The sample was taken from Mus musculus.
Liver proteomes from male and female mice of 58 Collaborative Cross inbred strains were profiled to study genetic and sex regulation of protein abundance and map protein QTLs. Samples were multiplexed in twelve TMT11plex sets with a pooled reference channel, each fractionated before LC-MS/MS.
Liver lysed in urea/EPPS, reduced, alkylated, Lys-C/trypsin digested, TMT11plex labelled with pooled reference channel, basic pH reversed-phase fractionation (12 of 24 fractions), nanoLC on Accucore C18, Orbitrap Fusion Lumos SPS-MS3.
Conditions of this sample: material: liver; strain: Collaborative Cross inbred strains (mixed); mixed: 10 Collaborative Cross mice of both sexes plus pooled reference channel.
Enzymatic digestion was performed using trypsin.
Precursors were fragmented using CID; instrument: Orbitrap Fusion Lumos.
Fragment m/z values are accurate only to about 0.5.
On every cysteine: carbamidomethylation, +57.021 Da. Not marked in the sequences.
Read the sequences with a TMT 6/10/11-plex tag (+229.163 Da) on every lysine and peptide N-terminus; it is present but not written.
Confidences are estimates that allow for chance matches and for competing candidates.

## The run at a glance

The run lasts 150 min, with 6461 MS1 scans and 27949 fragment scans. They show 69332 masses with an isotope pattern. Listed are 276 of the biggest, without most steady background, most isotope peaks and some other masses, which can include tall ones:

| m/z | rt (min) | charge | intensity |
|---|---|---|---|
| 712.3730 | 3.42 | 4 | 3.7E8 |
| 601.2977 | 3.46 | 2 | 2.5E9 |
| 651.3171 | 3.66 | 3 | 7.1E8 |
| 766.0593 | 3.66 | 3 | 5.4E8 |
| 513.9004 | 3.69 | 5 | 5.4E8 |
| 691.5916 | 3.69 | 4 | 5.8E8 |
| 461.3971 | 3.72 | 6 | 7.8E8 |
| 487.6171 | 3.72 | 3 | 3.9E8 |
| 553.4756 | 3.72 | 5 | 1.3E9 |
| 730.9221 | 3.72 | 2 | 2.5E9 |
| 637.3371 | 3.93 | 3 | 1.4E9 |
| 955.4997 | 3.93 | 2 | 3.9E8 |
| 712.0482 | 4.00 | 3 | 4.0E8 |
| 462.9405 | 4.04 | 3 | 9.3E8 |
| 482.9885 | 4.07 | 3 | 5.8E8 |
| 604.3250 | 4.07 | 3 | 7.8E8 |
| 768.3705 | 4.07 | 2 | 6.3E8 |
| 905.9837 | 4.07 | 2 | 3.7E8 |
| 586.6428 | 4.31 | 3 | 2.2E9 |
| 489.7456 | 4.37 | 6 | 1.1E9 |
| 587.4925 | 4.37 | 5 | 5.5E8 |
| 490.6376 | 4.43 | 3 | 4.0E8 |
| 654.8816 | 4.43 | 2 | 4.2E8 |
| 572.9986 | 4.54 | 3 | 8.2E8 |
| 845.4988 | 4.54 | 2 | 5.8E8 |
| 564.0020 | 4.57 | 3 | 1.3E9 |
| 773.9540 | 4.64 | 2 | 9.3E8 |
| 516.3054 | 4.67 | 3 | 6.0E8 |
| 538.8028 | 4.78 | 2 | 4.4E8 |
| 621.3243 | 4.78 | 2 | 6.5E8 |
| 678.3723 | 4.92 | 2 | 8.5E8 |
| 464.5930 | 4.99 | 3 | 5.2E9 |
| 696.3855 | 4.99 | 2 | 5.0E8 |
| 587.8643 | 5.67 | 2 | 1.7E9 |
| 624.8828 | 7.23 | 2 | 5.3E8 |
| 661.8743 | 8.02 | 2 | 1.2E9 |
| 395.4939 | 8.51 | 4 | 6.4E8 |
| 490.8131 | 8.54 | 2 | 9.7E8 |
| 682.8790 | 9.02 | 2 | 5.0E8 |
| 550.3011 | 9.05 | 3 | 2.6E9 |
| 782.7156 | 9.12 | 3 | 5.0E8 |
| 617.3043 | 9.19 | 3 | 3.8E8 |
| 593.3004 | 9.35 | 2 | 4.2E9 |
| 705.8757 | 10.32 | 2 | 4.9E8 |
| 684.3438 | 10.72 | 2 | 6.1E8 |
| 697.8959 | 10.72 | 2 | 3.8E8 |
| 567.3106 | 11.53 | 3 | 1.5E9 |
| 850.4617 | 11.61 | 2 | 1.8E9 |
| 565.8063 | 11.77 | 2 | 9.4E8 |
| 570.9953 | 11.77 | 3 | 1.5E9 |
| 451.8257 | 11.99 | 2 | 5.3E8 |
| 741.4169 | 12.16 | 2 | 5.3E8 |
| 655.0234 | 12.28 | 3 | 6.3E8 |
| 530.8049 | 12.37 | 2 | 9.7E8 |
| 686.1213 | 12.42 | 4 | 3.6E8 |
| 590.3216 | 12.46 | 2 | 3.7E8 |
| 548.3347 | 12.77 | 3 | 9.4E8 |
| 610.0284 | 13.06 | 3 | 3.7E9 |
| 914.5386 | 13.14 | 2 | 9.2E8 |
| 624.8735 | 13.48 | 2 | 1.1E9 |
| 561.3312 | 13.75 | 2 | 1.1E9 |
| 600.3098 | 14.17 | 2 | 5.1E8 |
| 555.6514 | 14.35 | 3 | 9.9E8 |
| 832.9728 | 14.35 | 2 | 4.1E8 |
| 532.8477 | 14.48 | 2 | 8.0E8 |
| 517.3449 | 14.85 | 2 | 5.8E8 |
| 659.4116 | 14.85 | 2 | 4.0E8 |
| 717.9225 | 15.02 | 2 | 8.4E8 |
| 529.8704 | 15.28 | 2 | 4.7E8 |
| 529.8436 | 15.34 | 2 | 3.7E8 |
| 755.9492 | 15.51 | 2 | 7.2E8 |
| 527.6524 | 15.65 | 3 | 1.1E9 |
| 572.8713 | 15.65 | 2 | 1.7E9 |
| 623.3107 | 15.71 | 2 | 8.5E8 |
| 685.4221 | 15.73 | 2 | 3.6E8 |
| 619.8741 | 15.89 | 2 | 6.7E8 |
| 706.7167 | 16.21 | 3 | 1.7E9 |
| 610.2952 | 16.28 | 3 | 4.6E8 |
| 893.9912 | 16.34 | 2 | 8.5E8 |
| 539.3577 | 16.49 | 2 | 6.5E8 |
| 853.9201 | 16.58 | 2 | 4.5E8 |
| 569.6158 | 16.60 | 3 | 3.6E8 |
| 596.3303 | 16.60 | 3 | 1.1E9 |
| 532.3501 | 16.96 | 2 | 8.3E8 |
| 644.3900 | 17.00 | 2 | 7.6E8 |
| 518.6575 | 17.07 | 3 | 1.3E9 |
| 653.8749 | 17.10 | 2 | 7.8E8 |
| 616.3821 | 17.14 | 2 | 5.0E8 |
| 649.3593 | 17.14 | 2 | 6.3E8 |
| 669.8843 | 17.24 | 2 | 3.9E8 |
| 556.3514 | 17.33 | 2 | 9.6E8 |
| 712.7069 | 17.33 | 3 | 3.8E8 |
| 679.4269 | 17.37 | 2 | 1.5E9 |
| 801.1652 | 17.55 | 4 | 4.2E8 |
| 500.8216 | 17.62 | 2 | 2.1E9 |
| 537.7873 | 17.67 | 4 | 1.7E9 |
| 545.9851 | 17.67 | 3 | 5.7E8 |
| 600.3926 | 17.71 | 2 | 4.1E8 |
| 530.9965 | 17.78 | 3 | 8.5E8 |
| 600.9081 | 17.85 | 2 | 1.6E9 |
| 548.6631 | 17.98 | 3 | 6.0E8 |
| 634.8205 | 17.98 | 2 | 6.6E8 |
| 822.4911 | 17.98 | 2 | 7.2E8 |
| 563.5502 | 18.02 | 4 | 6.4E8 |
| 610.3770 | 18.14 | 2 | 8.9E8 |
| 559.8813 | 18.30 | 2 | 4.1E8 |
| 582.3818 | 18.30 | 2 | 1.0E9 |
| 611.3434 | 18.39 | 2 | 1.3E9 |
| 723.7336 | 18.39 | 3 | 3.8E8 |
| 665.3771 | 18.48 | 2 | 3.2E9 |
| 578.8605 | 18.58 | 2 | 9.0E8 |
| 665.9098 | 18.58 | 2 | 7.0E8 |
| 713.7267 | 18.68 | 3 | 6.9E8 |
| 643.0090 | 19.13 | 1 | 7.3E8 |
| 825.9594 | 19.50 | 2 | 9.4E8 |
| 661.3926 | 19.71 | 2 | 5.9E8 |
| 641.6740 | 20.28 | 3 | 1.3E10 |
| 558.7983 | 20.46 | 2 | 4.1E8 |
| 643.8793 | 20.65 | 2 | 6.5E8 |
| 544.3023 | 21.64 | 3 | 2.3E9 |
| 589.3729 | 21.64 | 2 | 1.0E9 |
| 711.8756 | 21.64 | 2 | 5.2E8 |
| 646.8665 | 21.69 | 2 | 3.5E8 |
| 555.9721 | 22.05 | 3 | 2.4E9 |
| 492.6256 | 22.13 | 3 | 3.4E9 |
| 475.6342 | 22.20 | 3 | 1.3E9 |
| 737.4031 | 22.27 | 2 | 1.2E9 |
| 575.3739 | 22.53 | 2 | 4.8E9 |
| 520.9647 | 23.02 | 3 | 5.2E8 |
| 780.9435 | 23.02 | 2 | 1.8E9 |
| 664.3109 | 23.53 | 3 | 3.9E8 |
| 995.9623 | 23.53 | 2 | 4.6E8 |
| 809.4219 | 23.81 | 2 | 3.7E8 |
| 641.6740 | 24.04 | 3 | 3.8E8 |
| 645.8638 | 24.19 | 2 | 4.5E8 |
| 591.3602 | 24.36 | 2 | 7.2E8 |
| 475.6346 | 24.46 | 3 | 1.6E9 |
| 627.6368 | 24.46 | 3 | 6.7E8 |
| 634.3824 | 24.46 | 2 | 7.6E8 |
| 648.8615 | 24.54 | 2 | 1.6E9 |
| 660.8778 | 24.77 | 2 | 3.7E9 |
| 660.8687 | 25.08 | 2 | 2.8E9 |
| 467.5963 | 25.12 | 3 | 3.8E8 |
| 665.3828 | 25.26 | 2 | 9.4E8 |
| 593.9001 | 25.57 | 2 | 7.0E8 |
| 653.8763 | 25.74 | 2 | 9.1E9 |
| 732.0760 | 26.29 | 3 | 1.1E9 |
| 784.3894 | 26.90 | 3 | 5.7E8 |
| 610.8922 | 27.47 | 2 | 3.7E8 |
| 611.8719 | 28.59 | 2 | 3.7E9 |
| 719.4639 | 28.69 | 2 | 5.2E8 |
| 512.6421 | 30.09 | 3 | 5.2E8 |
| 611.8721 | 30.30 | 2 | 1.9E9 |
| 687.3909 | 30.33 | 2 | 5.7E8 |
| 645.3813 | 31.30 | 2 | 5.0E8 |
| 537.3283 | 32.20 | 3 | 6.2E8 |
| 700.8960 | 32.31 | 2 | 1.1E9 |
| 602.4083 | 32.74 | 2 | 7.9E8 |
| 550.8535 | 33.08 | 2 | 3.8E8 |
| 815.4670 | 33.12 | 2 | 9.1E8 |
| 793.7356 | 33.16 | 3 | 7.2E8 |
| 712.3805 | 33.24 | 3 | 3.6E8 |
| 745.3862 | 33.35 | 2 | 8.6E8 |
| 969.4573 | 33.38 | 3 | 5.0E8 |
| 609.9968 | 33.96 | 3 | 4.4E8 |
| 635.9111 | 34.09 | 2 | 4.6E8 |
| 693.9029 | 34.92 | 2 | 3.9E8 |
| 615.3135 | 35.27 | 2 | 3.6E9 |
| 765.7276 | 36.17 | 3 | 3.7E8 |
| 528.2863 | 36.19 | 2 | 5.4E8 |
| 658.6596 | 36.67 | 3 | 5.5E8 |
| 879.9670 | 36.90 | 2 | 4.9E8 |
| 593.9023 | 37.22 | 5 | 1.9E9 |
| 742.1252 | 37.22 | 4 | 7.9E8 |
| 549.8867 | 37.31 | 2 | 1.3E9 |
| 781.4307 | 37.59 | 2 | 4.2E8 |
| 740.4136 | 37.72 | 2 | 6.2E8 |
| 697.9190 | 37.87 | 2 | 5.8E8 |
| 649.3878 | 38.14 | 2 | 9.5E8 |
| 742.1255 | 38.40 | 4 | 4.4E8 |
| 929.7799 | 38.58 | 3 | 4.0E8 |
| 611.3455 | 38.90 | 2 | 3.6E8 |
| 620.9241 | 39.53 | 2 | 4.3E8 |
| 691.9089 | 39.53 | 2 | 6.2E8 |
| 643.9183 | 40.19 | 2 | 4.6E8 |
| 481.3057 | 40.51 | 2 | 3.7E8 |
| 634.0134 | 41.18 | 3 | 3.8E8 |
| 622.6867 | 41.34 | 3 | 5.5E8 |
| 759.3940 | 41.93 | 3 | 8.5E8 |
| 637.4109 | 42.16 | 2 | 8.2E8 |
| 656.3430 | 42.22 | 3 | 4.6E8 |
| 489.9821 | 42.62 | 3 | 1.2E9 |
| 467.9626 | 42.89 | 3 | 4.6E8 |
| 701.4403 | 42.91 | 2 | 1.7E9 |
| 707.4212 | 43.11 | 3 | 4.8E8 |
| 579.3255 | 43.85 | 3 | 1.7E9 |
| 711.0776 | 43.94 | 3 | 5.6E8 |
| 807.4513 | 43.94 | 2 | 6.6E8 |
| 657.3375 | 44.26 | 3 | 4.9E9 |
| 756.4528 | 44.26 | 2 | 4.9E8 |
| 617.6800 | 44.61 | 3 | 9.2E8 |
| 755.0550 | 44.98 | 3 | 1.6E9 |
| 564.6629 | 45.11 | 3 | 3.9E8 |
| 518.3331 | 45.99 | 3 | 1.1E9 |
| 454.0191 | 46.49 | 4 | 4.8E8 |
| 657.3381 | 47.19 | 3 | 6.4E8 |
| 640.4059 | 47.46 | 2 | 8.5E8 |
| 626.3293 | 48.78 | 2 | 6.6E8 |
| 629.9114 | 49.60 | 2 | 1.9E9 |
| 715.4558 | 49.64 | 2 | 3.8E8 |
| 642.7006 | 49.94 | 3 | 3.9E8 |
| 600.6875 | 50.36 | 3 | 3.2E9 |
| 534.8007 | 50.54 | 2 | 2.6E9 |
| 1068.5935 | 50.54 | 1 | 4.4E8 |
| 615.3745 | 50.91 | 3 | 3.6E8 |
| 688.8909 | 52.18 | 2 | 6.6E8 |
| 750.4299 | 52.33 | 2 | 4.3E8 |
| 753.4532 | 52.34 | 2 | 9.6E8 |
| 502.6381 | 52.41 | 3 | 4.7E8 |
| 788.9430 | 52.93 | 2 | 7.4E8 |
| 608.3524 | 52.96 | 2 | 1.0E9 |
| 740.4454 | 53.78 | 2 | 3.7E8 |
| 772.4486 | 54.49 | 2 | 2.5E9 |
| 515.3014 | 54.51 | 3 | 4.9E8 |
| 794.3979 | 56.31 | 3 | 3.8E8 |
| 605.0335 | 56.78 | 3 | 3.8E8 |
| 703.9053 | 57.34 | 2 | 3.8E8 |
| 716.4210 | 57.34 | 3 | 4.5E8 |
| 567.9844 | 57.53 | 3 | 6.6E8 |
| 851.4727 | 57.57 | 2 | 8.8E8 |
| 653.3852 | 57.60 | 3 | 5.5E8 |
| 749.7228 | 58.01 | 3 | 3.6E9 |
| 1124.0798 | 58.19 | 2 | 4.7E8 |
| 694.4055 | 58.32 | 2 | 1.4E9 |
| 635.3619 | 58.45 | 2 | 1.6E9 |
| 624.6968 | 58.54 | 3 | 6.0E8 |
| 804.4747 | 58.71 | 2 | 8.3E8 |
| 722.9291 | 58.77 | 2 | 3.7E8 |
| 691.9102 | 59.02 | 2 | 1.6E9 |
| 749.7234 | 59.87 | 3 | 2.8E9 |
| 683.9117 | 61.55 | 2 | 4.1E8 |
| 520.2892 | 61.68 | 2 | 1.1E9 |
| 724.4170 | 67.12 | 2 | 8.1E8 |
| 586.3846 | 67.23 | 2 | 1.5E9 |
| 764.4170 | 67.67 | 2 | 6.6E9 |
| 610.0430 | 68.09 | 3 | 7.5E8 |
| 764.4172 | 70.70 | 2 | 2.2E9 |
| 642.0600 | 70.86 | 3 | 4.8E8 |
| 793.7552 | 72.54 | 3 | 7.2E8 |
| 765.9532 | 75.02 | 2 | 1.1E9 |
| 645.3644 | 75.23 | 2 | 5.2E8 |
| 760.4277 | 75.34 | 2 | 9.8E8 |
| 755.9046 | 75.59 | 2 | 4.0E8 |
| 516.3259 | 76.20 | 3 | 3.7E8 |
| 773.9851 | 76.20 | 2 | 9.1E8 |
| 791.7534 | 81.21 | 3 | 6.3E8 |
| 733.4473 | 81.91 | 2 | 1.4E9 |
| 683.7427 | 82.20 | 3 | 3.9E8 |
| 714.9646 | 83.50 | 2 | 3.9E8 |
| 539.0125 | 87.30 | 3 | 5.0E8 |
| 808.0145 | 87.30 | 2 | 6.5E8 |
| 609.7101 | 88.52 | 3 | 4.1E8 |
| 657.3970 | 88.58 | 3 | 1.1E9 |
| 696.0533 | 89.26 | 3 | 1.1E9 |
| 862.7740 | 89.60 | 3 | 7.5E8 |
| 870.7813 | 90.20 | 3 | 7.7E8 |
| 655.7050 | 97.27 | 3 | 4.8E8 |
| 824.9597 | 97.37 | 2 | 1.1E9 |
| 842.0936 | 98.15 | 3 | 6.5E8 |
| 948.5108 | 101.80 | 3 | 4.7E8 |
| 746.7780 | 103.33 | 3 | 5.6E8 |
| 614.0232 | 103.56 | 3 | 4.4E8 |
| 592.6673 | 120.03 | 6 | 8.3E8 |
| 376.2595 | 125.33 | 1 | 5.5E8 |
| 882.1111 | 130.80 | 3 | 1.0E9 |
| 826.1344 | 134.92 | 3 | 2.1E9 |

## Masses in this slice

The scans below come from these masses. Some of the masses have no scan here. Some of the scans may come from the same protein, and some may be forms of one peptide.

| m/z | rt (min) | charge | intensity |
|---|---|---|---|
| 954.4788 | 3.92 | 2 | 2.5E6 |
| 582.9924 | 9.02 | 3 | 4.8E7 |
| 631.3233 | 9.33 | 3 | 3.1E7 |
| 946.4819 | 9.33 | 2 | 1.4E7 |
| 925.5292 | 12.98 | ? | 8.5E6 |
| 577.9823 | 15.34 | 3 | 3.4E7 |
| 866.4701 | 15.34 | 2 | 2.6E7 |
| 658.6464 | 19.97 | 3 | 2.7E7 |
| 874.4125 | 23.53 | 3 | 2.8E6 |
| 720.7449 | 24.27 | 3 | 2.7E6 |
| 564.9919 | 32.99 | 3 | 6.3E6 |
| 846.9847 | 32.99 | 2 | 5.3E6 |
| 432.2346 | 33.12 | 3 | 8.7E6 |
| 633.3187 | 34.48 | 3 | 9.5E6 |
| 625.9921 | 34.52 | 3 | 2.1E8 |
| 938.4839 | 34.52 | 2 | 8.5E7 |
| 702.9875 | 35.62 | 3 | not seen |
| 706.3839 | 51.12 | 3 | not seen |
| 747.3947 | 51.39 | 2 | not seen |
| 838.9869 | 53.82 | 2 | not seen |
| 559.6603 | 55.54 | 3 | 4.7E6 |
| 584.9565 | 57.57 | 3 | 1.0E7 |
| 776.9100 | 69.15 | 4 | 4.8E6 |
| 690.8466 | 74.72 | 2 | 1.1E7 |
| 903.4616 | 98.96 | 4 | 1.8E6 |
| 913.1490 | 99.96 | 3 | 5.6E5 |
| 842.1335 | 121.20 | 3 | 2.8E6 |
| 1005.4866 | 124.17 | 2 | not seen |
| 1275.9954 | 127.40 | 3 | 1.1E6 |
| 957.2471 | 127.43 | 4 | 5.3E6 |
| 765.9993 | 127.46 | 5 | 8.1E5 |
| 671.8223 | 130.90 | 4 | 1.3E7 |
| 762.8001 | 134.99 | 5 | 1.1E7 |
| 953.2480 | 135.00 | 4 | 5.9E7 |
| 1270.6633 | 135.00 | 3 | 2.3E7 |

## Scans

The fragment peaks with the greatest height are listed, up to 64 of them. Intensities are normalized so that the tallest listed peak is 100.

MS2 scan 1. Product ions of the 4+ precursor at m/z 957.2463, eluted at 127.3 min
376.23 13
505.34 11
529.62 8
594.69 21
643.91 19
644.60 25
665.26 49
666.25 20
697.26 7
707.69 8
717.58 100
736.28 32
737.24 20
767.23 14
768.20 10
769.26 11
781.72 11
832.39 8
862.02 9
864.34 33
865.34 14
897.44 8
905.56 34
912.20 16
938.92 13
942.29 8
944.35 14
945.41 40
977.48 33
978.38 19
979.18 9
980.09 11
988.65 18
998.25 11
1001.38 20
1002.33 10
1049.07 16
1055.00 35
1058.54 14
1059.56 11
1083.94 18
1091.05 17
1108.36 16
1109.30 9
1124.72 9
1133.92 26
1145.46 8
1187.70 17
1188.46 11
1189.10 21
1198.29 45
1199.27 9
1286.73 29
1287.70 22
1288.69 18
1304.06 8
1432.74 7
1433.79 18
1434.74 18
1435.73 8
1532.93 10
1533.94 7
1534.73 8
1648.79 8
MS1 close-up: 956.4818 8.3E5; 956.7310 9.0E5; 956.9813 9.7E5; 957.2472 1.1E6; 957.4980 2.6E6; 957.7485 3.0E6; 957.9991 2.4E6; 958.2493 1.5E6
Matched peaks: 376.23 [y1 +K], 505.34 [y2 +E], 665.26 [y3 +C], 736.28 [y4 +A], 864.34 [y5 +Q], 977.48 [y6 +L], 1432.74 [y11], 832.39 [b7], 945.41 [b8 +L], 1058.54 [b9 +I], 1187.70 [b10 +E], 1286.73 [b11 +V], 643.91 [b11(2+)], 1433.79 [b12 +F], 717.58 [b12(2+)], 1083.94 [b19(2+)], 988.65 [y16-H2O(2+)], 666.25 [y3 isotope], 865.34 [y5 isotope], 978.38 [y6 isotope], 1059.56 [b9 isotope], 1287.70 [b11 isotope], 1434.74 [b12 isotope]
Candidate peptides:
1. TGTAASNLIEVFVDGQSVM[Oxidation]VEPGTTVLQACEK, probability 85%
2. something unlisted, probability 15%

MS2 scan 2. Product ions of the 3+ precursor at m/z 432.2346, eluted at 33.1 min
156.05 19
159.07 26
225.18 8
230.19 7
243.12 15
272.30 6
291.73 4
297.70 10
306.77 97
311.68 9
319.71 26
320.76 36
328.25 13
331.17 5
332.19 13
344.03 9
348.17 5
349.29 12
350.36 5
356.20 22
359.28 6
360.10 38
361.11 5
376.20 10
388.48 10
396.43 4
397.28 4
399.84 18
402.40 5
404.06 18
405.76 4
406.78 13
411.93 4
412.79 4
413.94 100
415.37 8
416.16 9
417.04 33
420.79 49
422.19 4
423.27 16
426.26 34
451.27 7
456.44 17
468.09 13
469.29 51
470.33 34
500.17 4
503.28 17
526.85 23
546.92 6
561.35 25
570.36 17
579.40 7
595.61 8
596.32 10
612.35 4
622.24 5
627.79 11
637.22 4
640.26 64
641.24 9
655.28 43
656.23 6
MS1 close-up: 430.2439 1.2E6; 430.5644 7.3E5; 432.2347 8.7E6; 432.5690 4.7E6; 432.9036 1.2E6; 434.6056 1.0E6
Matched peaks: 156.05 [y1 +H], 243.12 [y2 +S], 356.20 [y3 +L], 469.29 [y4 +I], 655.28 [y5 +W], 328.25 [y5(2+)], 416.16 [b1 +W], 503.28 [b2 +S], 640.26 [b3 +H], 320.76 [b3(2+)], 413.94 [b4(2+) +W], 526.85 [b6(2+) +IL], 570.36 [b7(2+) +S], 225.18 [y2-H2O], 451.27 [y4-H2O], 561.35 [b7-H2O(2+)], 612.35 [a3], 426.26 [prec-H2O(3+)], 159.07 [Imm-W], 641.24 [b3 isotope], 656.23 [y5 isotope]
Candidate peptides:
1. WSHWILSH, probability 99%

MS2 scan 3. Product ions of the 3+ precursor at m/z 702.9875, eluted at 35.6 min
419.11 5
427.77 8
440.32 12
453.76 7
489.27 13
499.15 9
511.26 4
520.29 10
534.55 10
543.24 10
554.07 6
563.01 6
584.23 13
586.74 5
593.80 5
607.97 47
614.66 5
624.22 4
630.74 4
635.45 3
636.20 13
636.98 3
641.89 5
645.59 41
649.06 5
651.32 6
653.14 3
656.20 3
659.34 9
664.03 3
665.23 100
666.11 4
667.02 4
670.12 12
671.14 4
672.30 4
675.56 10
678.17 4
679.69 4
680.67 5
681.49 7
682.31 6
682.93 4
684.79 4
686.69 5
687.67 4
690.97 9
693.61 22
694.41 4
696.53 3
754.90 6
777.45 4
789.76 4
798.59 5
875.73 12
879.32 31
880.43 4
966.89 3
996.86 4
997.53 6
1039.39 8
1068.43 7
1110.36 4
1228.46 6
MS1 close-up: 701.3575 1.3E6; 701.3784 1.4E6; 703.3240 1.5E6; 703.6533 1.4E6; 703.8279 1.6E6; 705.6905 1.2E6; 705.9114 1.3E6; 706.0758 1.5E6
Matched peaks: 554.07 [y4], 879.32 [y7 +PDI], 440.32 [y7(2+)], 1039.39 [y8 +C], 520.29 [y8(2+)], 1110.36 [y9 +A], 636.20 [y10(2+) +C], 997.53 [b6], 499.15 [b6(2+)], 1068.43 [b7 +A], 534.55 [b7(2+)], 1228.46 [b8 +C], 543.24 [b3-H2O], 880.43 [y7 isotope]
Candidate peptides:
1. FLAM[Oxidation]ECACPDIDTYR, probability 70%
2. something unlisted, probability 30%

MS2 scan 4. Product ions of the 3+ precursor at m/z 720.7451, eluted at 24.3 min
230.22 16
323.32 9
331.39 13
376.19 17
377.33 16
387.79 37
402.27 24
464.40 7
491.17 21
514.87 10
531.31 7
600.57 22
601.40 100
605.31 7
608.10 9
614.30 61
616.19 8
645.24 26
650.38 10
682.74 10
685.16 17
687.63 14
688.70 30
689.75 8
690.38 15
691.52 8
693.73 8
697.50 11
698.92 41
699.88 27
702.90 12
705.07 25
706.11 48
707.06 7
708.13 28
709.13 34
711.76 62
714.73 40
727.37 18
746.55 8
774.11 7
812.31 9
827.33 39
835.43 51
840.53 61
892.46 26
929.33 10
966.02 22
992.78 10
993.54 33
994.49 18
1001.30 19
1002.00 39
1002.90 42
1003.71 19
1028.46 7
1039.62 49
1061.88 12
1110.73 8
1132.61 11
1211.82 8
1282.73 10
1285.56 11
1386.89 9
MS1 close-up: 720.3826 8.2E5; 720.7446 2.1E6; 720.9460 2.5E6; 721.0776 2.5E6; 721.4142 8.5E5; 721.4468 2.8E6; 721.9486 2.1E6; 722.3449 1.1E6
Matched peaks: 387.79 [y4(2+)], 531.31 [y7(2+) +ATD], 1132.61 [y8 +A], 616.19 [y9(2+) +V], 709.13 [y11(2+) +GQ], 835.43 [y14(2+) +PGV], 892.46 [y15(2+) +N], 491.17 [b2 +FN], 929.33 [b7], 1028.46 [b8 +V], 514.87 [b8(2+)], 693.73 [b12(2+)], 993.54 [b15(2+) +EIK], 727.37 [b5-NH3], 323.32 [y3(2+) or b4(2+)], 645.24 [b4 or y3], 714.73 [prec-H2O(3+)]
Candidate peptides:
1. FNPGVGQVAATDEIKR, probability 99%

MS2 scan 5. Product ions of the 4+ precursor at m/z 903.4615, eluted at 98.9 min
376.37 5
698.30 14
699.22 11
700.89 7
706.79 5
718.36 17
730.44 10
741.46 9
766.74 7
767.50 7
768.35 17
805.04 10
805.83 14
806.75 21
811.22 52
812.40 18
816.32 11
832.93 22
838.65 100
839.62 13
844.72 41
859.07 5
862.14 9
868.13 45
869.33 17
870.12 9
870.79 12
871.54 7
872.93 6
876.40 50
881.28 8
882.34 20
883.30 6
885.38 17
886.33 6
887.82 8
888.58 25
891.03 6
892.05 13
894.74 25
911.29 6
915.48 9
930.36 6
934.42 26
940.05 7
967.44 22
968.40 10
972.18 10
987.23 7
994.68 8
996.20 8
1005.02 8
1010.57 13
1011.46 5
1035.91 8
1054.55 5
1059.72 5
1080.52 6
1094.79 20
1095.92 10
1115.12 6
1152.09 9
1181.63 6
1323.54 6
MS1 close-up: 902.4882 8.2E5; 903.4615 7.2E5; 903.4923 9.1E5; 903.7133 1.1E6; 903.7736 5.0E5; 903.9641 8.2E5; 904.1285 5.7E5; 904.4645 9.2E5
Matched peaks: 698.30 [y5], 811.22 [y6 +I], 967.44 [y8 +VG], 1080.52 [y9 +L], 1181.63 [y10 +T], 876.40 [y15(2+)], 741.46 [b10(2+)], 930.36 [b14(2+)], 994.68 [b15(2+) +Q], 1094.79 [b17(2+) +EA], 844.72 [b20(3+) +NQT], 882.34 [b21(3+) +L], 934.42 [b23(3+) +VG], 768.35 [b4-NH3 or b18(3+)], 868.13 [y7 or y23(3+)], 968.40 [y8 isotope]
Candidate peptides:
1. LWQQHSITEEIGHAQEANQTLVGIDWQHL, probability 99%

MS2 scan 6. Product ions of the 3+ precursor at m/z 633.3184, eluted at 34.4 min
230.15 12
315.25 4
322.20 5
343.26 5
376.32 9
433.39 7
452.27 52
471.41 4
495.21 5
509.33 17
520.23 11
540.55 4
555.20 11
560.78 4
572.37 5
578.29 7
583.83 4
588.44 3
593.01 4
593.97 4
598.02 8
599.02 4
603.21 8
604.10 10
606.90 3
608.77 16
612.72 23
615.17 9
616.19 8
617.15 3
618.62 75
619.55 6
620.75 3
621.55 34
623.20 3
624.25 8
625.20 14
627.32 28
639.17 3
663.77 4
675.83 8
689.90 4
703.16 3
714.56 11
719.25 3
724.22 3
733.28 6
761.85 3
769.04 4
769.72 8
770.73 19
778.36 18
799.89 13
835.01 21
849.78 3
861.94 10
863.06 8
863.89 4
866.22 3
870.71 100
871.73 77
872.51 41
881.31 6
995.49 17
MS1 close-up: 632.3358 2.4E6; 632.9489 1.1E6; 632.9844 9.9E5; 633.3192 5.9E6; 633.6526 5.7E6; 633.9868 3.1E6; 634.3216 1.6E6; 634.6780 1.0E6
Matched peaks: 376.32 [y1 +K], 433.39 [y2 +G], 520.23 [y3 +S], 621.55 [y4 +T], 714.56 [y10(2+)], 778.36 [y11(2+) +Q], 343.26 [b1 +L], 471.41 [b2 +Q], 572.37 [b3 +T], 509.33 [b6(2+) +MYE[Cation:Na]], 689.90 [b9(2+) +MET], 761.85 [b11(2+) +SG], 315.25 [a1], 627.32 [prec-H2O(3+)]
Candidate peptides:
1. LQTMYEMETSGK with a sodium ion in place of a proton (+21.982 Da); the site is not settled, probability 90%

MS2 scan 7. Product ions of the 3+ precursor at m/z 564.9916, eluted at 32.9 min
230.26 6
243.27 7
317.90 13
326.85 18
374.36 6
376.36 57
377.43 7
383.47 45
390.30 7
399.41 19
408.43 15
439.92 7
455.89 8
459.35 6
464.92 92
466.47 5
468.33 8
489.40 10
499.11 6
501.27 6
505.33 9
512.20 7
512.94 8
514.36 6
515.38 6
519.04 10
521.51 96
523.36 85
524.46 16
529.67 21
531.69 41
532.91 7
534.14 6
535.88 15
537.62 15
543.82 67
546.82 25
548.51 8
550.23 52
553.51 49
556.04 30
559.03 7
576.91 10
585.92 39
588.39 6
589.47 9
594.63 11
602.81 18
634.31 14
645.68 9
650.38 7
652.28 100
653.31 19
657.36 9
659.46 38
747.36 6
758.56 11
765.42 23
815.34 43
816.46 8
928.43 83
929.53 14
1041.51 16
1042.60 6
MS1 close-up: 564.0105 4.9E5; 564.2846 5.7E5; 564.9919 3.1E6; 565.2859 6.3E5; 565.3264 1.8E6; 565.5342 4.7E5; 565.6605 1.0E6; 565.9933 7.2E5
Matched peaks: 376.36 [y1 +K], 523.36 [y2 +M[Oxidation]], 652.28 [y3 +E], 326.85 [y3(2+)], 765.42 [y4 +L], 383.47 [y4(2+)], 439.92 [y5(2+) +L], 468.33 [y6(2+) +G], 519.04 [y7(2+) +T], 657.36 [b4], 758.56 [b5 +T], 815.34 [b6 +G], 408.43 [b6(2+)], 928.43 [b7 +L], 464.92 [b7(2+)], 1041.51 [b8 +L], 521.51 [b8(2+)], 585.92 [b9(2+) +E], 659.46 [b10(2+) +M[Oxidation]], 505.33 [y2-H2O], 634.31 [y3-H2O], 747.36 [y4-H2O], 459.35 [y6-H2O(2+)], 399.41 [b6-H2O(2+)], 455.89 [b7-H2O(2+)], 576.91 [b9-H2O(2+)], 650.38 [b10-H2O(2+)], 501.27 [a3], 559.03 [prec-H2O(3+)], 377.43 [y1 isotope], 524.46 [y2 isotope], 653.31 [y3 isotope], 816.46 [b6 isotope], 929.53 [b7 isotope], 1042.60 [b8 isotope]
Candidate peptides:
1. ALDQTGLLEM[Oxidation]K, probability 99%

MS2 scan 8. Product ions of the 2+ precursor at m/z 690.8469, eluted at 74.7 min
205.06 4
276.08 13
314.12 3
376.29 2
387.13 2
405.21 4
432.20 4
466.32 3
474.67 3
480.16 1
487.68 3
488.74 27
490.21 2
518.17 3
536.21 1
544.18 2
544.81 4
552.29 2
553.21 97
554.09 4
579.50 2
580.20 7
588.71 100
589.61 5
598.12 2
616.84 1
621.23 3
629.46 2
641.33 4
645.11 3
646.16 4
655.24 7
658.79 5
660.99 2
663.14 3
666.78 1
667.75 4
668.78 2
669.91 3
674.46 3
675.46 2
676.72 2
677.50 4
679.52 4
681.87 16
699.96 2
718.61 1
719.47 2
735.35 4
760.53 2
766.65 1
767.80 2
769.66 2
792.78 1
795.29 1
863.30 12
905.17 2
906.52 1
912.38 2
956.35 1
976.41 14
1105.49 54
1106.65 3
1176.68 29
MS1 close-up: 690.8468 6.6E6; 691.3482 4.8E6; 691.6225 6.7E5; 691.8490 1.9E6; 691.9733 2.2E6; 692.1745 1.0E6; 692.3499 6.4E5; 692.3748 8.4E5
Matched peaks: 205.06 [y1 +W], 276.08 [y2 +A], 405.21 [y3 +E], 518.17 [y4 +L], 646.16 [y5 +Q], 490.21 [b2 +LM[Oxidation]], 621.23 [b3 +M], 735.35 [b4 +N], 863.30 [b5 +Q], 976.41 [b6 +L], 1105.49 [b7 +E], 1176.68 [b8 +A], 387.13 [y3-H2O], 681.87 [prec-H2O(2+)], 1106.65 [b7 isotope]
Candidate peptides:
1. LM[Oxidation]MNQLEAW, probability 70%
2. LMM[Oxidation]NQLEAW, probability 30%
Same sequence; the site is what is uncertain.

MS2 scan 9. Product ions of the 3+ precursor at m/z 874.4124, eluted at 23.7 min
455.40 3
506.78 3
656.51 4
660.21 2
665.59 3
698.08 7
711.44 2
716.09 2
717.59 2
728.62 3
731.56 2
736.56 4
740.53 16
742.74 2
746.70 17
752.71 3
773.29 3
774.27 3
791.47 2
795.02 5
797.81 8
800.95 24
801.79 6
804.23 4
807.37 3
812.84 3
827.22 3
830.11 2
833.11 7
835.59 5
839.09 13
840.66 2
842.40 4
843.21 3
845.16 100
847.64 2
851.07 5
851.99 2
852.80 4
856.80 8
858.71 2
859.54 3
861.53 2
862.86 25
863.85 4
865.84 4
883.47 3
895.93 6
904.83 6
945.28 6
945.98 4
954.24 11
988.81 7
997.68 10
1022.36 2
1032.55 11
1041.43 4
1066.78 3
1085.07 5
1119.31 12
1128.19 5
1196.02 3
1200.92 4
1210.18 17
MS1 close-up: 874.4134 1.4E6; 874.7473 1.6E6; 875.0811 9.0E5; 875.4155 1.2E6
Matched peaks: 856.80 [y17(2+)], 660.21 [b4], 773.29 [b5 +I], 954.24 [b16(2+)], 997.68 [b17(2+) +S], 845.16 [b22(3+)], 746.70 [y21(3+) or b20-H2O(3+)], 1119.31 [b20-H2O(2+) or y21(2+)]
Candidate peptides:
1. PGEFIHTNWTGHGGSVSSSSYNA, probability 99%

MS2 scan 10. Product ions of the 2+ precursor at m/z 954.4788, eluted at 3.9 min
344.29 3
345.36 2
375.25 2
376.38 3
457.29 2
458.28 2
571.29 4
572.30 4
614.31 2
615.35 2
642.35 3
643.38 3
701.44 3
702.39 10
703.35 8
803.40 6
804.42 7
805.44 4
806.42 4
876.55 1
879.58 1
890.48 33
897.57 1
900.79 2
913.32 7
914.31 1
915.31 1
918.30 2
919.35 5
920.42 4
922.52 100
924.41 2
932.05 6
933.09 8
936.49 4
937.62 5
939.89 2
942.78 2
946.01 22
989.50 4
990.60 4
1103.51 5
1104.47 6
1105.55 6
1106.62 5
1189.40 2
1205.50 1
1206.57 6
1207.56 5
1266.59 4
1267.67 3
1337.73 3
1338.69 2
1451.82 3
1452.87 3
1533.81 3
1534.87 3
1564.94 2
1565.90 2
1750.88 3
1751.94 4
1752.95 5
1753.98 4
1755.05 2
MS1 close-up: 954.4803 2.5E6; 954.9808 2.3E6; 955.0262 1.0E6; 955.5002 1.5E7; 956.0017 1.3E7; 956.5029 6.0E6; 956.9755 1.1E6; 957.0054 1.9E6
Matched peaks: 376.38 [y1 +K], 1565.90 [y11], 701.44 [b4-H2O], 702.39 [b4-NH3]
Candidate peptides:
1. LQTM[Oxidation]YEM[Oxidation]ETSGK, probability 65%
2. something unlisted, probability 35%

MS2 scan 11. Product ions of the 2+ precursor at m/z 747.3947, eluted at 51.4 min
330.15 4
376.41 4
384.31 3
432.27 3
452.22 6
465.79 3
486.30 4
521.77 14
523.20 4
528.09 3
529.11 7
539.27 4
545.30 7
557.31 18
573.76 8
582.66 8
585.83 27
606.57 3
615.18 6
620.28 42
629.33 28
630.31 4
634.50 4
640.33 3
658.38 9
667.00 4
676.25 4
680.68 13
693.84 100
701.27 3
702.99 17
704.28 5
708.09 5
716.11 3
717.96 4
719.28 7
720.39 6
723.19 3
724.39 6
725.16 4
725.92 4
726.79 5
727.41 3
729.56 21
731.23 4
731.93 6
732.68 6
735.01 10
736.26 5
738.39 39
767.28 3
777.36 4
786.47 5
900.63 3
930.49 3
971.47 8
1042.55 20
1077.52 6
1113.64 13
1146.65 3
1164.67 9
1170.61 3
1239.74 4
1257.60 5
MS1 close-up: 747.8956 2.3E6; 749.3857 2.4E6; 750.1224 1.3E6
Matched peaks: 452.22 [y5], 523.20 [y6 +A], 545.30 [b3 +LSD], 658.38 [b4 +L], 786.47 [b5 +Q], 900.63 [b6 +N], 971.47 [b7 +A], 1042.55 [b8 +A], 1113.64 [b9 +A], 1170.61 [b10 +G], 1257.60 [b11 +S], 640.33 [b4-H2O], 1239.74 [b11-H2O], 738.39 [prec-H2O(2+)]
Candidate peptides:
1. LSDLQNAAAGSFA, probability 99%

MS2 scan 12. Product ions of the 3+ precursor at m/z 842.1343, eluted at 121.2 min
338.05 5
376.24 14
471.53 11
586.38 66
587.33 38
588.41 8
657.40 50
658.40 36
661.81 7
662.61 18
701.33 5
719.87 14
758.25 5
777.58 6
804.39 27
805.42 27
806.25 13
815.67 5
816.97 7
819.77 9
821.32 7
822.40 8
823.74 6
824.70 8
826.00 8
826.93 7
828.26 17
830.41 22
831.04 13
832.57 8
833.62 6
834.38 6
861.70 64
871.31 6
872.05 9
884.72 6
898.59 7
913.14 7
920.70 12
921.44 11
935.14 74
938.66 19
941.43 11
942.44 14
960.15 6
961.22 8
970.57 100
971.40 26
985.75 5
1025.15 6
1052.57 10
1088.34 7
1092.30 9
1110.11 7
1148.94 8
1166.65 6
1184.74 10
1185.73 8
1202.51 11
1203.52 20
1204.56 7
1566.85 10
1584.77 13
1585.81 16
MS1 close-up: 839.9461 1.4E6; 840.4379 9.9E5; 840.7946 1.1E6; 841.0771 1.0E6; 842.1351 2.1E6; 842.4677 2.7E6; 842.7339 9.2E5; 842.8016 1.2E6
Matched peaks: 376.24 [y1 +K], 586.38 [y3 +PL], 657.40 [y4 +A], 804.39 [y5 +F], 471.53 [y6(2+) +H], 661.81 [y9(2+) +FSF], 719.87 [y10(2+) +D], 1566.85 [y11 +E], 701.33 [b5], 1202.51 [b10], 941.43 [y15(2+) or y6]
Candidate peptides:
1. LLTSGGLSEDFSFHFAPLK, probability 99%

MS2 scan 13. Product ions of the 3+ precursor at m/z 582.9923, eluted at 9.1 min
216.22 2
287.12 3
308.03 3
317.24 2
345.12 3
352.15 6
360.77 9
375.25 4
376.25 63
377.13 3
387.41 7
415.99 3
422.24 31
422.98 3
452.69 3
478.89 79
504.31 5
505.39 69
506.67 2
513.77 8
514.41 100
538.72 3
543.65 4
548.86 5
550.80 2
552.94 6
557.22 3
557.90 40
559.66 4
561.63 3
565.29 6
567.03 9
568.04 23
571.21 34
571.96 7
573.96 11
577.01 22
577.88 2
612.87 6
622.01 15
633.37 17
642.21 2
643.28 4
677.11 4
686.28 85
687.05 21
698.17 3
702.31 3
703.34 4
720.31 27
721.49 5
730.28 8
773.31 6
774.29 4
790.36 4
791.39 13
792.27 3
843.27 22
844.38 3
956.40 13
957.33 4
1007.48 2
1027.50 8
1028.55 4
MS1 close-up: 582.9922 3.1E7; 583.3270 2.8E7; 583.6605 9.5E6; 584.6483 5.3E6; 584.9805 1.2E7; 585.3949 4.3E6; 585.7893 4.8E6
Matched peaks: 376.25 [y1 +K], 633.37 [y3 +QE], 720.31 [y4 +S], 360.77 [y4(2+)], 791.39 [y5 +A], 452.69 [y6(2+) +L], 730.28 [b5], 843.27 [b6 +L], 422.24 [b6(2+)], 956.40 [b7 +L], 478.89 [b7(2+)], 1027.50 [b8 +A], 514.41 [b8(2+)], 557.90 [b9(2+) +S], 622.01 [b10(2+) +Q], 686.28 [b11(2+) +E], 703.34 [y4-NH3], 505.39 [y2 or b8-H2O(2+)], 577.01 [prec-H2O(3+)], 377.13 [y1 isotope], 721.49 [y4 isotope], 792.27 [y5 isotope], 844.38 [b6 isotope], 957.33 [b7 isotope], 1028.55 [b8 isotope]
Candidate peptides:
1. EDGAQLLASQEK, probability 99%

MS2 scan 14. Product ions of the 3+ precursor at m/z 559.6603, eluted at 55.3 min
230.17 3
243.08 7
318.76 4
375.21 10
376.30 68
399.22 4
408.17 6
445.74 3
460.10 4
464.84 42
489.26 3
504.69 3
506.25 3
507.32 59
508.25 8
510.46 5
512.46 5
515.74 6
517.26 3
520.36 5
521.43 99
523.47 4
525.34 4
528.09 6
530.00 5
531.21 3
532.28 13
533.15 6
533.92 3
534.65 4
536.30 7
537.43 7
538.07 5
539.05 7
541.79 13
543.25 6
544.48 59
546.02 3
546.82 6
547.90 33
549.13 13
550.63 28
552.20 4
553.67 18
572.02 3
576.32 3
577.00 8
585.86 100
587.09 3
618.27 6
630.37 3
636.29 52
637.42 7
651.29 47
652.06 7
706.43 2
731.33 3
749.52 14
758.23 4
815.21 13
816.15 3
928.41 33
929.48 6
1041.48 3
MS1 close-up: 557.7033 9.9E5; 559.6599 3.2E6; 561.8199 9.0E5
Relative to scan 7, the neutral mass is about 15.99 Da lighter. The peaks in common include scan 7's b6, b7, b7(2+), b8, b8(2+), b9(2+) and y1. Moved by the same mass, divided by the ion's charge: that scan's b10(2+) to 651.29, y2 to 507.32, y3 to 636.29, y4 to 749.52, y4(2+) to 375.21.
Matched peaks: 376.30 [y1 +K], 507.32 [y2 +M], 636.29 [y3 +E], 749.52 [y4 +L], 375.21 [y4(2+)], 815.21 [b6], 928.41 [b7 +L], 464.84 [b7(2+)], 1041.48 [b8 +L], 521.43 [b8(2+)], 585.86 [b9(2+) +E], 651.29 [b10(2+) +M], 489.26 [y2-H2O], 577.00 [b9-H2O(2+)], 553.67 [prec-H2O(3+)], 508.25 [y2 isotope], 637.42 [y3 isotope], 816.15 [b6 isotope], 929.48 [b7 isotope]
Candidate peptides:
1. ALDQTGLLEMK, probability 99%

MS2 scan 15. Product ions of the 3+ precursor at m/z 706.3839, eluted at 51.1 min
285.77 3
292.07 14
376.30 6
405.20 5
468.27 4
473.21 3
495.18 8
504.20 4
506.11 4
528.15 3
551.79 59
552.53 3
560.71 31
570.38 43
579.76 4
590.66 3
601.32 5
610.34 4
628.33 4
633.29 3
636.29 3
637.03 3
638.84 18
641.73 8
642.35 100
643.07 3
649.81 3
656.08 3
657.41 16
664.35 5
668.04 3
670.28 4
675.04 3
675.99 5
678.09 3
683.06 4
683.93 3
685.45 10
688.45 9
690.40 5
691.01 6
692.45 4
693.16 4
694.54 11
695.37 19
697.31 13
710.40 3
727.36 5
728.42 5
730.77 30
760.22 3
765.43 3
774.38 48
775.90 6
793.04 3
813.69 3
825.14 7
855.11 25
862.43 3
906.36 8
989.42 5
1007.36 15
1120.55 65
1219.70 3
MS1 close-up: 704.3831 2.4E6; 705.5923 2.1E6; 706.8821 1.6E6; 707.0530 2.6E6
Matched peaks: 376.30 [y1 +K], 473.21 [y2 +P], 570.38 [y3 +P], 657.41 [y4 +S], 1219.70 [b9], 610.34 [b9(2+)], 638.84 [b10(2+) +G], 695.37 [b11(2+) +L], 730.77 [b12(2+) +A], 774.38 [b13(2+) +S], 710.40 [y5-H2O]
Candidate peptides:
1. DDTTELDSLGLASPPK, probability 90%

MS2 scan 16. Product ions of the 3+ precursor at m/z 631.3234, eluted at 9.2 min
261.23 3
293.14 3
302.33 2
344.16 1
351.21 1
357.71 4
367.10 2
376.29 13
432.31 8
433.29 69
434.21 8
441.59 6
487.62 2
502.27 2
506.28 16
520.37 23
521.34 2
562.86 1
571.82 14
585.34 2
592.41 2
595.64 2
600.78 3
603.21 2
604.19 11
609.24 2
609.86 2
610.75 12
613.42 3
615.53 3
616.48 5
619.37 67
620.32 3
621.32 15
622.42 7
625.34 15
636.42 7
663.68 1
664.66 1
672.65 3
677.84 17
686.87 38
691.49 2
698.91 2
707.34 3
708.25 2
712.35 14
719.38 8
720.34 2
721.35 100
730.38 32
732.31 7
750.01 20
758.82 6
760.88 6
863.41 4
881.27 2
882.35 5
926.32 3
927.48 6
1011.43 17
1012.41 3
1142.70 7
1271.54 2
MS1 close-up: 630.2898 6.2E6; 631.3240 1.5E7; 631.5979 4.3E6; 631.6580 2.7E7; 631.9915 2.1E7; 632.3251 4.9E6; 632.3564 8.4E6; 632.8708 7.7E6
Against scan 6, the neutral mass is about 5.98 Da lighter. Shared peaks include that scan's y1, y2, y3 and y4. Moved by the same mass, divided by the ion's charge: that scan's b9(2+) to 686.87, b11(2+) to 758.82.
Matched peaks: 376.29 [y1 +K], 433.29 [y2 +G], 520.37 [y3 +S], 621.32 [y4 +T], 719.38 [b4], 882.35 [b5 +Y], 1011.43 [b6 +E], 571.82 [b7(2+) +M], 1271.54 [b8 +E], 636.42 [b8(2+)], 686.87 [b9(2+) +T], 730.38 [b10(2+) +S], 758.82 [b11(2+) +G], 732.31 [y5-H2O], 863.41 [y6-H2O], 432.31 [y6-H2O(2+)], 677.84 [b9-H2O(2+)], 721.35 [b10-H2O(2+)], 750.01 [b11-H2O(2+)], 625.34 [prec-H2O(3+)], 434.21 [y2 isotope], 521.34 [y3 isotope], 622.42 [y4 isotope], 720.34 [b4 isotope], 1012.41 [b6 isotope]
Candidate peptides:
1. LQTM[Oxidation]YEMETSGK, probability 99%

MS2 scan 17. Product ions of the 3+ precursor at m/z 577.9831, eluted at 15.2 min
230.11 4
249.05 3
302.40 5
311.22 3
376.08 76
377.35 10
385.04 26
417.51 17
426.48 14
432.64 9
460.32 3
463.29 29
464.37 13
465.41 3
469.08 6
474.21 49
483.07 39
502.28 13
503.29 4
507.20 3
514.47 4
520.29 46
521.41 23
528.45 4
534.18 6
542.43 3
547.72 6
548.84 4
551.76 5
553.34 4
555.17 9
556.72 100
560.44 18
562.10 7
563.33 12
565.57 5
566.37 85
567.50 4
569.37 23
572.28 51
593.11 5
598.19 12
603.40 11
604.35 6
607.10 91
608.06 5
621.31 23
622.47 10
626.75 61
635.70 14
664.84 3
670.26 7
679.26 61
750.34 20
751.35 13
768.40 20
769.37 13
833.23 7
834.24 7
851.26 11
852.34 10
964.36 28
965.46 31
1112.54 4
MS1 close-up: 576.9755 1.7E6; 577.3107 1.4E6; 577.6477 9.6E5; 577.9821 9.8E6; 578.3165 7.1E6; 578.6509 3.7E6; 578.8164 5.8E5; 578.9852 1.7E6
Matched peaks: 463.29 [y2 +SK], 520.29 [y3 +G], 621.31 [y4 +T], 311.22 [y4(2+)], 768.40 [y5 +F], 385.04 [y5(2+)], 851.26 [b5], 426.48 [b5(2+)], 964.36 [b6 +I], 483.07 [b6(2+)], 556.72 [b7(2+) +F], 607.10 [b8(2+) +T], 635.70 [b9(2+) +G], 679.26 [b10(2+) +S], 502.28 [y3-H2O], 603.40 [y4-H2O], 572.28 [prec-H2O(3+)], 622.47 [y4 isotope]
Candidate peptides:
1. QYENSIFTGSK, probability 99%

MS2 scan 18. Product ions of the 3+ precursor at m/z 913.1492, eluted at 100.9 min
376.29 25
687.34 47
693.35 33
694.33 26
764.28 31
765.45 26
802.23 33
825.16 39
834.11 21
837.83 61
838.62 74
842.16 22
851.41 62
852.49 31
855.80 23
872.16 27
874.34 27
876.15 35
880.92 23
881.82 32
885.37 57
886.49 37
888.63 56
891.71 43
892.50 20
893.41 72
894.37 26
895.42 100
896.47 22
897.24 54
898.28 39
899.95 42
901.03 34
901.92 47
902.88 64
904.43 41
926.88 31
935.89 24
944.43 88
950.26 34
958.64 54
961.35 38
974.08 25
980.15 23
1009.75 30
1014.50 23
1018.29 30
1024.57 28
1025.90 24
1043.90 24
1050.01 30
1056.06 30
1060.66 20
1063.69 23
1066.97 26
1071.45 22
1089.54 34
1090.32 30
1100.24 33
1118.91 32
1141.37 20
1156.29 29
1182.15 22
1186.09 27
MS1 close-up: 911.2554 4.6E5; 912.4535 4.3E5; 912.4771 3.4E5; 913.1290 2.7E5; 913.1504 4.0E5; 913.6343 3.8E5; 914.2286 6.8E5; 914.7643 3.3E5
Matched peaks: none made
Candidate peptides: none found

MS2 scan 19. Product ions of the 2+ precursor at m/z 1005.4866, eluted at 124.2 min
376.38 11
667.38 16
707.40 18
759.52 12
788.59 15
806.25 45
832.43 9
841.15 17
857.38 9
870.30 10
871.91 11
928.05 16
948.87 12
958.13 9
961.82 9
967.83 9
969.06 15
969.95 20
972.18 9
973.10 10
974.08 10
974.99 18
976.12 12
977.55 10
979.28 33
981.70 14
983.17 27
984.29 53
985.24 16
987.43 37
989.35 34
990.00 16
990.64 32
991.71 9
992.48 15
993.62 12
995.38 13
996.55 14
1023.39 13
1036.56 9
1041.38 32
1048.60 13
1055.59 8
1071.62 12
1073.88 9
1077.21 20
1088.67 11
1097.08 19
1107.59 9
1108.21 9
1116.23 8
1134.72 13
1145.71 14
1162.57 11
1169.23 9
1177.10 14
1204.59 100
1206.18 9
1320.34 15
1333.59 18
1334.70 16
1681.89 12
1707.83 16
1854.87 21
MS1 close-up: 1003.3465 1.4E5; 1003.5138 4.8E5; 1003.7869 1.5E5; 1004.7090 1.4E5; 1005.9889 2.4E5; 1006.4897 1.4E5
Matched peaks: 806.25 [y6], 1169.23 [y9 +SLY], 841.15 [b5], 1041.38 [b7 +SL], 1204.59 [b8 +Y], 1707.83 [b12], 1854.87 [b13 +F], 1023.39 [b7-H2O], 996.55 [prec-H2O(2+)]
Candidate peptides:
1. FSETFSLYPQFMFH, probability 60%
2. something unlisted, probability 40%

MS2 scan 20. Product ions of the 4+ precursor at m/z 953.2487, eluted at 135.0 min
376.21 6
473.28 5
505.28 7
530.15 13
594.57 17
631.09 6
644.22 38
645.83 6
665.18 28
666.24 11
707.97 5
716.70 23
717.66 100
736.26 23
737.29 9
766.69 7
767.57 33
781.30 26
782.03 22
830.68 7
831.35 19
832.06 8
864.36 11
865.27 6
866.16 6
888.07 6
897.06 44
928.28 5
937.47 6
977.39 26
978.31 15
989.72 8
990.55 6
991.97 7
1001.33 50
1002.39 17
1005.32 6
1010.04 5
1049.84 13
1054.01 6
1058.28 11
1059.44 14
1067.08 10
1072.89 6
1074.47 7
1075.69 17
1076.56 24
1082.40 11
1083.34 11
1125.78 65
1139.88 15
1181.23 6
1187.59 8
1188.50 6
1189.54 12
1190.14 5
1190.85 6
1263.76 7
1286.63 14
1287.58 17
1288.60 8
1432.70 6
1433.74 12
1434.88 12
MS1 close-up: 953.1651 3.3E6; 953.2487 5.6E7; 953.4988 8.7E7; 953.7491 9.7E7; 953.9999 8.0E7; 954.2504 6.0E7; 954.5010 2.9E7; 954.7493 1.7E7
Against scan 1, the neutral mass is about 15.99 Da lighter. Shared peaks include that scan's b12, y1, y2, y3, y4, y5, y6 and y11. Moved by the same mass, divided by the ion's charge: scan 1's b19(2+) to 1075.69.
Matched peaks: 376.21 [y1 +K], 505.28 [y2 +E], 665.18 [y3 +C], 736.26 [y4 +A], 864.36 [y5 +Q], 977.39 [y6 +L], 1076.56 [y7 +V], 1432.70 [y11], 716.70 [y11(2+)], 781.30 [y12(2+) +E], 831.35 [y13(2+) +V], 989.72 [y16(2+) +SVM], 1082.40 [y18(2+) +GQ], 1139.88 [y19(2+) +D], 1187.59 [b10], 1286.63 [b11 +V], 644.22 [b11(2+)], 1433.74 [b12 +F], 1010.04 [b18(2+)], 1075.69 [b19(2+) +M], 1059.44 [y7-NH3], 1189.54 [b21(2+) or y20(2+)], 666.24 [y3 isotope], 737.29 [y4 isotope], 865.27 [y5 isotope], 978.31 [y6 isotope], 1188.50 [b10 isotope], 1434.88 [b12 isotope]
Candidate peptides:
1. TGTAASNLIEVFVDGQSVMVEPGTTVLQACEK, probability 99%

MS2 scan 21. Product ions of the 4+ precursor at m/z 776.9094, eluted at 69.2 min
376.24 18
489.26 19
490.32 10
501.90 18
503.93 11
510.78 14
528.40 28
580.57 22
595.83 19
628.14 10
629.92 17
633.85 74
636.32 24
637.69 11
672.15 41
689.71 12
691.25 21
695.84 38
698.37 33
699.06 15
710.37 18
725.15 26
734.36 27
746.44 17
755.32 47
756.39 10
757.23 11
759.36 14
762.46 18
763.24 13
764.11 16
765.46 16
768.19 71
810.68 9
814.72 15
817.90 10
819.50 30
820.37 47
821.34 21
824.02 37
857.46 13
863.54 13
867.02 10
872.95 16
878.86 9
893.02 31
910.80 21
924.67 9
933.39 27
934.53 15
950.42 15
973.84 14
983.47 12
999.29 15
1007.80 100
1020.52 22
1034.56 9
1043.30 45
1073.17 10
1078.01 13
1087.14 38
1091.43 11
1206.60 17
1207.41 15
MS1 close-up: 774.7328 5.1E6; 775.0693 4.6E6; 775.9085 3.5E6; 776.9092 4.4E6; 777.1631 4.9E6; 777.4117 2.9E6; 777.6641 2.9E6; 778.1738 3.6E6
Matched peaks: 376.24 [y1 +K], 489.26 [y2 +I], 636.32 [y3 +F], 629.92 [y9(2+)], 698.37 [y10(2+) +H], 819.50 [y12(2+) +EL], 893.02 [y13(2+) +F], 950.42 [y14(2+) +N], 633.85 [y14(3+)], 1007.80 [y15(2+) +N[Deamidated]], 672.15 [y15(3+)], 1043.30 [y16(2+) +A], 695.84 [y16(3+)], 691.25 [b4], 820.37 [b5 +E], 933.39 [b6 +L], 1020.52 [b7 +S], 1091.43 [b8 +A], 1206.60 [b9 +N[Deamidated]], 734.36 [b11(2+) +NF], 824.02 [b20(3+)], 755.32 [y11(2+) or y4-H2O], 821.34 [b5 isotope], 934.53 [b6 isotope], 1207.41 [b9 isotope]
Candidate peptides:
1. QGLYELSAN[Deamidated]NFELHVSQGNHFIK, probability 65%
2. QGLYELSANN[Deamidated]FELHVSQGNHFIK, probability 35%
Same sequence; the site is what is uncertain.

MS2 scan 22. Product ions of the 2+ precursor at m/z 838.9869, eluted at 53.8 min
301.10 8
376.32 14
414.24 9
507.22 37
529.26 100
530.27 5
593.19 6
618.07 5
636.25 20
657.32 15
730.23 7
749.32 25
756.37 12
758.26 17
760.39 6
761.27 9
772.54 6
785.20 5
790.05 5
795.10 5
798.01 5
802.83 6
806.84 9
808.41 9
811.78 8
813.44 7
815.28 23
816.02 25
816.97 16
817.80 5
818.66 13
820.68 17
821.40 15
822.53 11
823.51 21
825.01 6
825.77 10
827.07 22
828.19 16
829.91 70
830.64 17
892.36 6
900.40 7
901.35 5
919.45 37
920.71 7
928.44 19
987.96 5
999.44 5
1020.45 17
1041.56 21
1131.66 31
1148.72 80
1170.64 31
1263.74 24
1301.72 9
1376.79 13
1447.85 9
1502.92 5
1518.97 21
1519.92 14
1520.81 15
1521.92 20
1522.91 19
The same neutral mass as scan 14, at another charge, but 2 min earlier. The peaks in common include that scan's b6, b7, b8, y1, y2, y3 and y4.
Matched peaks: 376.32 [y1 +K], 507.22 [y2 +M], 636.25 [y3 +E], 749.32 [y4 +L], 919.45 [y6 +GL], 1020.45 [y7 +T], 1148.72 [y8 +Q], 1263.74 [y9 +D], 1376.79 [y10 +L], 301.10 [b1 +A], 414.24 [b2 +L], 529.26 [b3 +D], 657.32 [b4 +Q], 758.26 [b5 +T], 815.28 [b6 +G], 928.44 [b7 +L], 1041.56 [b8 +L], 1170.64 [b9 +E], 1301.72 [b10 +M], 900.40 [a7], 829.91 [prec-H2O(2+)], 530.27 [b3 isotope]
Candidate peptides:
1. ALDQTGLLEMK, probability 99%

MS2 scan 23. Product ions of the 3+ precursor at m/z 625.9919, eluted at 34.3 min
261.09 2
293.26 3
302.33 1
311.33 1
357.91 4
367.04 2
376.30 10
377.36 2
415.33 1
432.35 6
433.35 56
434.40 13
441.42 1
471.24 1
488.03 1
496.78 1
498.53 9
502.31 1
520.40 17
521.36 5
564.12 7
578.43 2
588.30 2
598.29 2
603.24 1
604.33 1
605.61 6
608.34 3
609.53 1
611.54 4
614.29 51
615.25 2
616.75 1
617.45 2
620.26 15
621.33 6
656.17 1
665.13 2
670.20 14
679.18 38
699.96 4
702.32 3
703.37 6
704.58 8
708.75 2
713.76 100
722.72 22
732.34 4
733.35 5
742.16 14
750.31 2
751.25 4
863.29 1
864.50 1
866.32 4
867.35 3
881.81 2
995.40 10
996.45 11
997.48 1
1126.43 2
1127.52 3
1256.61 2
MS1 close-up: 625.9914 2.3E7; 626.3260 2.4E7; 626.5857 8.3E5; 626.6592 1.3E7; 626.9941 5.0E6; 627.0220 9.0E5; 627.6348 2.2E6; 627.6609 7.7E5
Relative to scan 16, the neutral mass is about 15.99 Da lighter. Shared peaks include scan 16's y1, y2 and y3. Shifted by that mass, divided by the ion's charge: scan 16's b5 to 866.32, b6 to 995.40, b9(2+) to 679.18, b10(2+) to 722.72.
Matched peaks: 376.30 [y1 +K], 433.35 [y2 +G], 520.40 [y3 +S], 866.32 [b5], 995.40 [b6 +E], 498.53 [b6(2+)], 679.18 [b9(2+) +MET], 722.72 [b10(2+) +S], 732.34 [y5-H2O], 733.35 [y5-NH3], 432.35 [y6-H2O(2+)], 713.76 [b10-H2O(2+)], 742.16 [b11-H2O(2+)], 670.20 [b9-H2O(2+) or b9-NH3(2+)], 620.26 [prec-H2O(3+)], 377.36 [y1 isotope], 434.40 [y2 isotope], 521.36 [y3 isotope]
Candidate peptides:
1. LQTMYEMETSGK, probability 99%

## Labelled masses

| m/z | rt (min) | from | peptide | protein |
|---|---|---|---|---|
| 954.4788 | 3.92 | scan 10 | LQTM[Oxidation]YEM[Oxidation]ETSGK (uncertain) | Slc25a15, if the peptide is right |
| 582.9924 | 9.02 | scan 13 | EDGAQLLASQEK | Mrps30 |
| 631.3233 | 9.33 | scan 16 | LQTM[Oxidation]YEMETSGK | Slc25a15 |
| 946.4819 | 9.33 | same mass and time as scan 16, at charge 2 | LQTM[Oxidation]YEMETSGK | Slc25a15 |
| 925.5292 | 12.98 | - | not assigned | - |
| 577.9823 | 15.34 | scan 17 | QYENSIFTGSK | Mrps30 |
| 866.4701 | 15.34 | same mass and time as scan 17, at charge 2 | QYENSIFTGSK | Mrps30 |
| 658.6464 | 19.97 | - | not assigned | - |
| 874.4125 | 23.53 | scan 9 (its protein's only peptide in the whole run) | PGEFIHTNWTGHGGSVSSSSYNA | Pgd (rests on one peptide) |
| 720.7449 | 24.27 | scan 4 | FNPGVGQVAATDEIKR | Ubr2 |
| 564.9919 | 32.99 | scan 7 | ALDQTGLLEM[Oxidation]K | Sec23a (or a close relative) |
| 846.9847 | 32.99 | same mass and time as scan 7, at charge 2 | ALDQTGLLEM[Oxidation]K | Sec23a (or a close relative) |
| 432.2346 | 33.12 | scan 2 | WSHWILSH | Asl |
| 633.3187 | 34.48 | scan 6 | LQTMYEMETSGK with a sodium ion in place of a proton (+21.982 Da) (unlocalised) | Slc25a15 |
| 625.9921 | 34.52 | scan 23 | LQTMYEMETSGK | Slc25a15 |
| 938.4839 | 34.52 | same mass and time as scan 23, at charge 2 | LQTMYEMETSGK | Slc25a15 |
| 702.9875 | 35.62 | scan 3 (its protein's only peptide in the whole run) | FLAM[Oxidation]ECACPDIDTYR (uncertain) | Inmt, if the peptide is right (rests on one peptide) |
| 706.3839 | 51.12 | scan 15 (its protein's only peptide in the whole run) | DDTTELDSLGLASPPK | Predicted gene, 56451 (A0A338P6I9) (rests on one peptide) |
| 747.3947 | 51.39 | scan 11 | LSDLQNAAAGSFA | Slc25a15 |
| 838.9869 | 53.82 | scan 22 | ALDQTGLLEMK | Sec23a (or a close relative) |
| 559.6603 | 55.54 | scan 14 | ALDQTGLLEMK | Sec23a (or a close relative) |
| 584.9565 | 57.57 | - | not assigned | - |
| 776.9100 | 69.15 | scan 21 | QGLYELSAN[Deamidated]NFELHVSQGNHFIK (site uncertain) | Txndc5 |
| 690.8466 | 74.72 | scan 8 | LM[Oxidation]MNQLEAW (site uncertain) | Slc25a15 |
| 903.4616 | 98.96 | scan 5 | LWQQHSITEEIGHAQEANQTLVGIDWQHL | Ubr2 |
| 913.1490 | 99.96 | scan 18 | not assigned | - |
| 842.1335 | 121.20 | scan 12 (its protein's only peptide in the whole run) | LLTSGGLSEDFSFHFAPLK | Eif2b2 (rests on one peptide) |
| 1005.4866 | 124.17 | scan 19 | FSETFSLYPQFMFH (uncertain) | Sec23a, if the peptide is right |
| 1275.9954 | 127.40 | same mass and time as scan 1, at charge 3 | TGTAASNLIEVFVDGQSVM[Oxidation]VEPGTTVLQACEK | Ndufs1 |
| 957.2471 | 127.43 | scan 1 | TGTAASNLIEVFVDGQSVM[Oxidation]VEPGTTVLQACEK | Ndufs1 |
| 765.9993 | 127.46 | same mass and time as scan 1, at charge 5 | TGTAASNLIEVFVDGQSVM[Oxidation]VEPGTTVLQACEK | Ndufs1 |
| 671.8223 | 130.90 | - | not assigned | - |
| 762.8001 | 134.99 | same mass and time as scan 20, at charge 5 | TGTAASNLIEVFVDGQSVMVEPGTTVLQACEK | Ndufs1 |
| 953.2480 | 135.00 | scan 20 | TGTAASNLIEVFVDGQSVMVEPGTTVLQACEK | Ndufs1 |
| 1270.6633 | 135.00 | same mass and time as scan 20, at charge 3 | TGTAASNLIEVFVDGQSVMVEPGTTVLQACEK | Ndufs1 |

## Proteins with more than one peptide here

- Scans 4 and 5: 2 peptides of E3 ubiquitin-protein ligase UBR2 (Ubr2, Q6WKZ8). These scans cover residues 765-780 and 1727-1755 of its 1755 residues.
- Scans 6, 8, 11, 16 and 23: 3 peptides of Mitochondrial ornithine transporter 1 (Slc25a15, Q9WVD5). These scans cover residues 104-116, 134-145 and 293-301 of its 301 residues. Scan 10 may belong here too.
- Scans 13 and 17: 2 peptides of Large ribosomal subunit protein mL65 (Mrps30, Q9D0G0). These scans cover residues 271-281 and 425-436 of its 442 residues.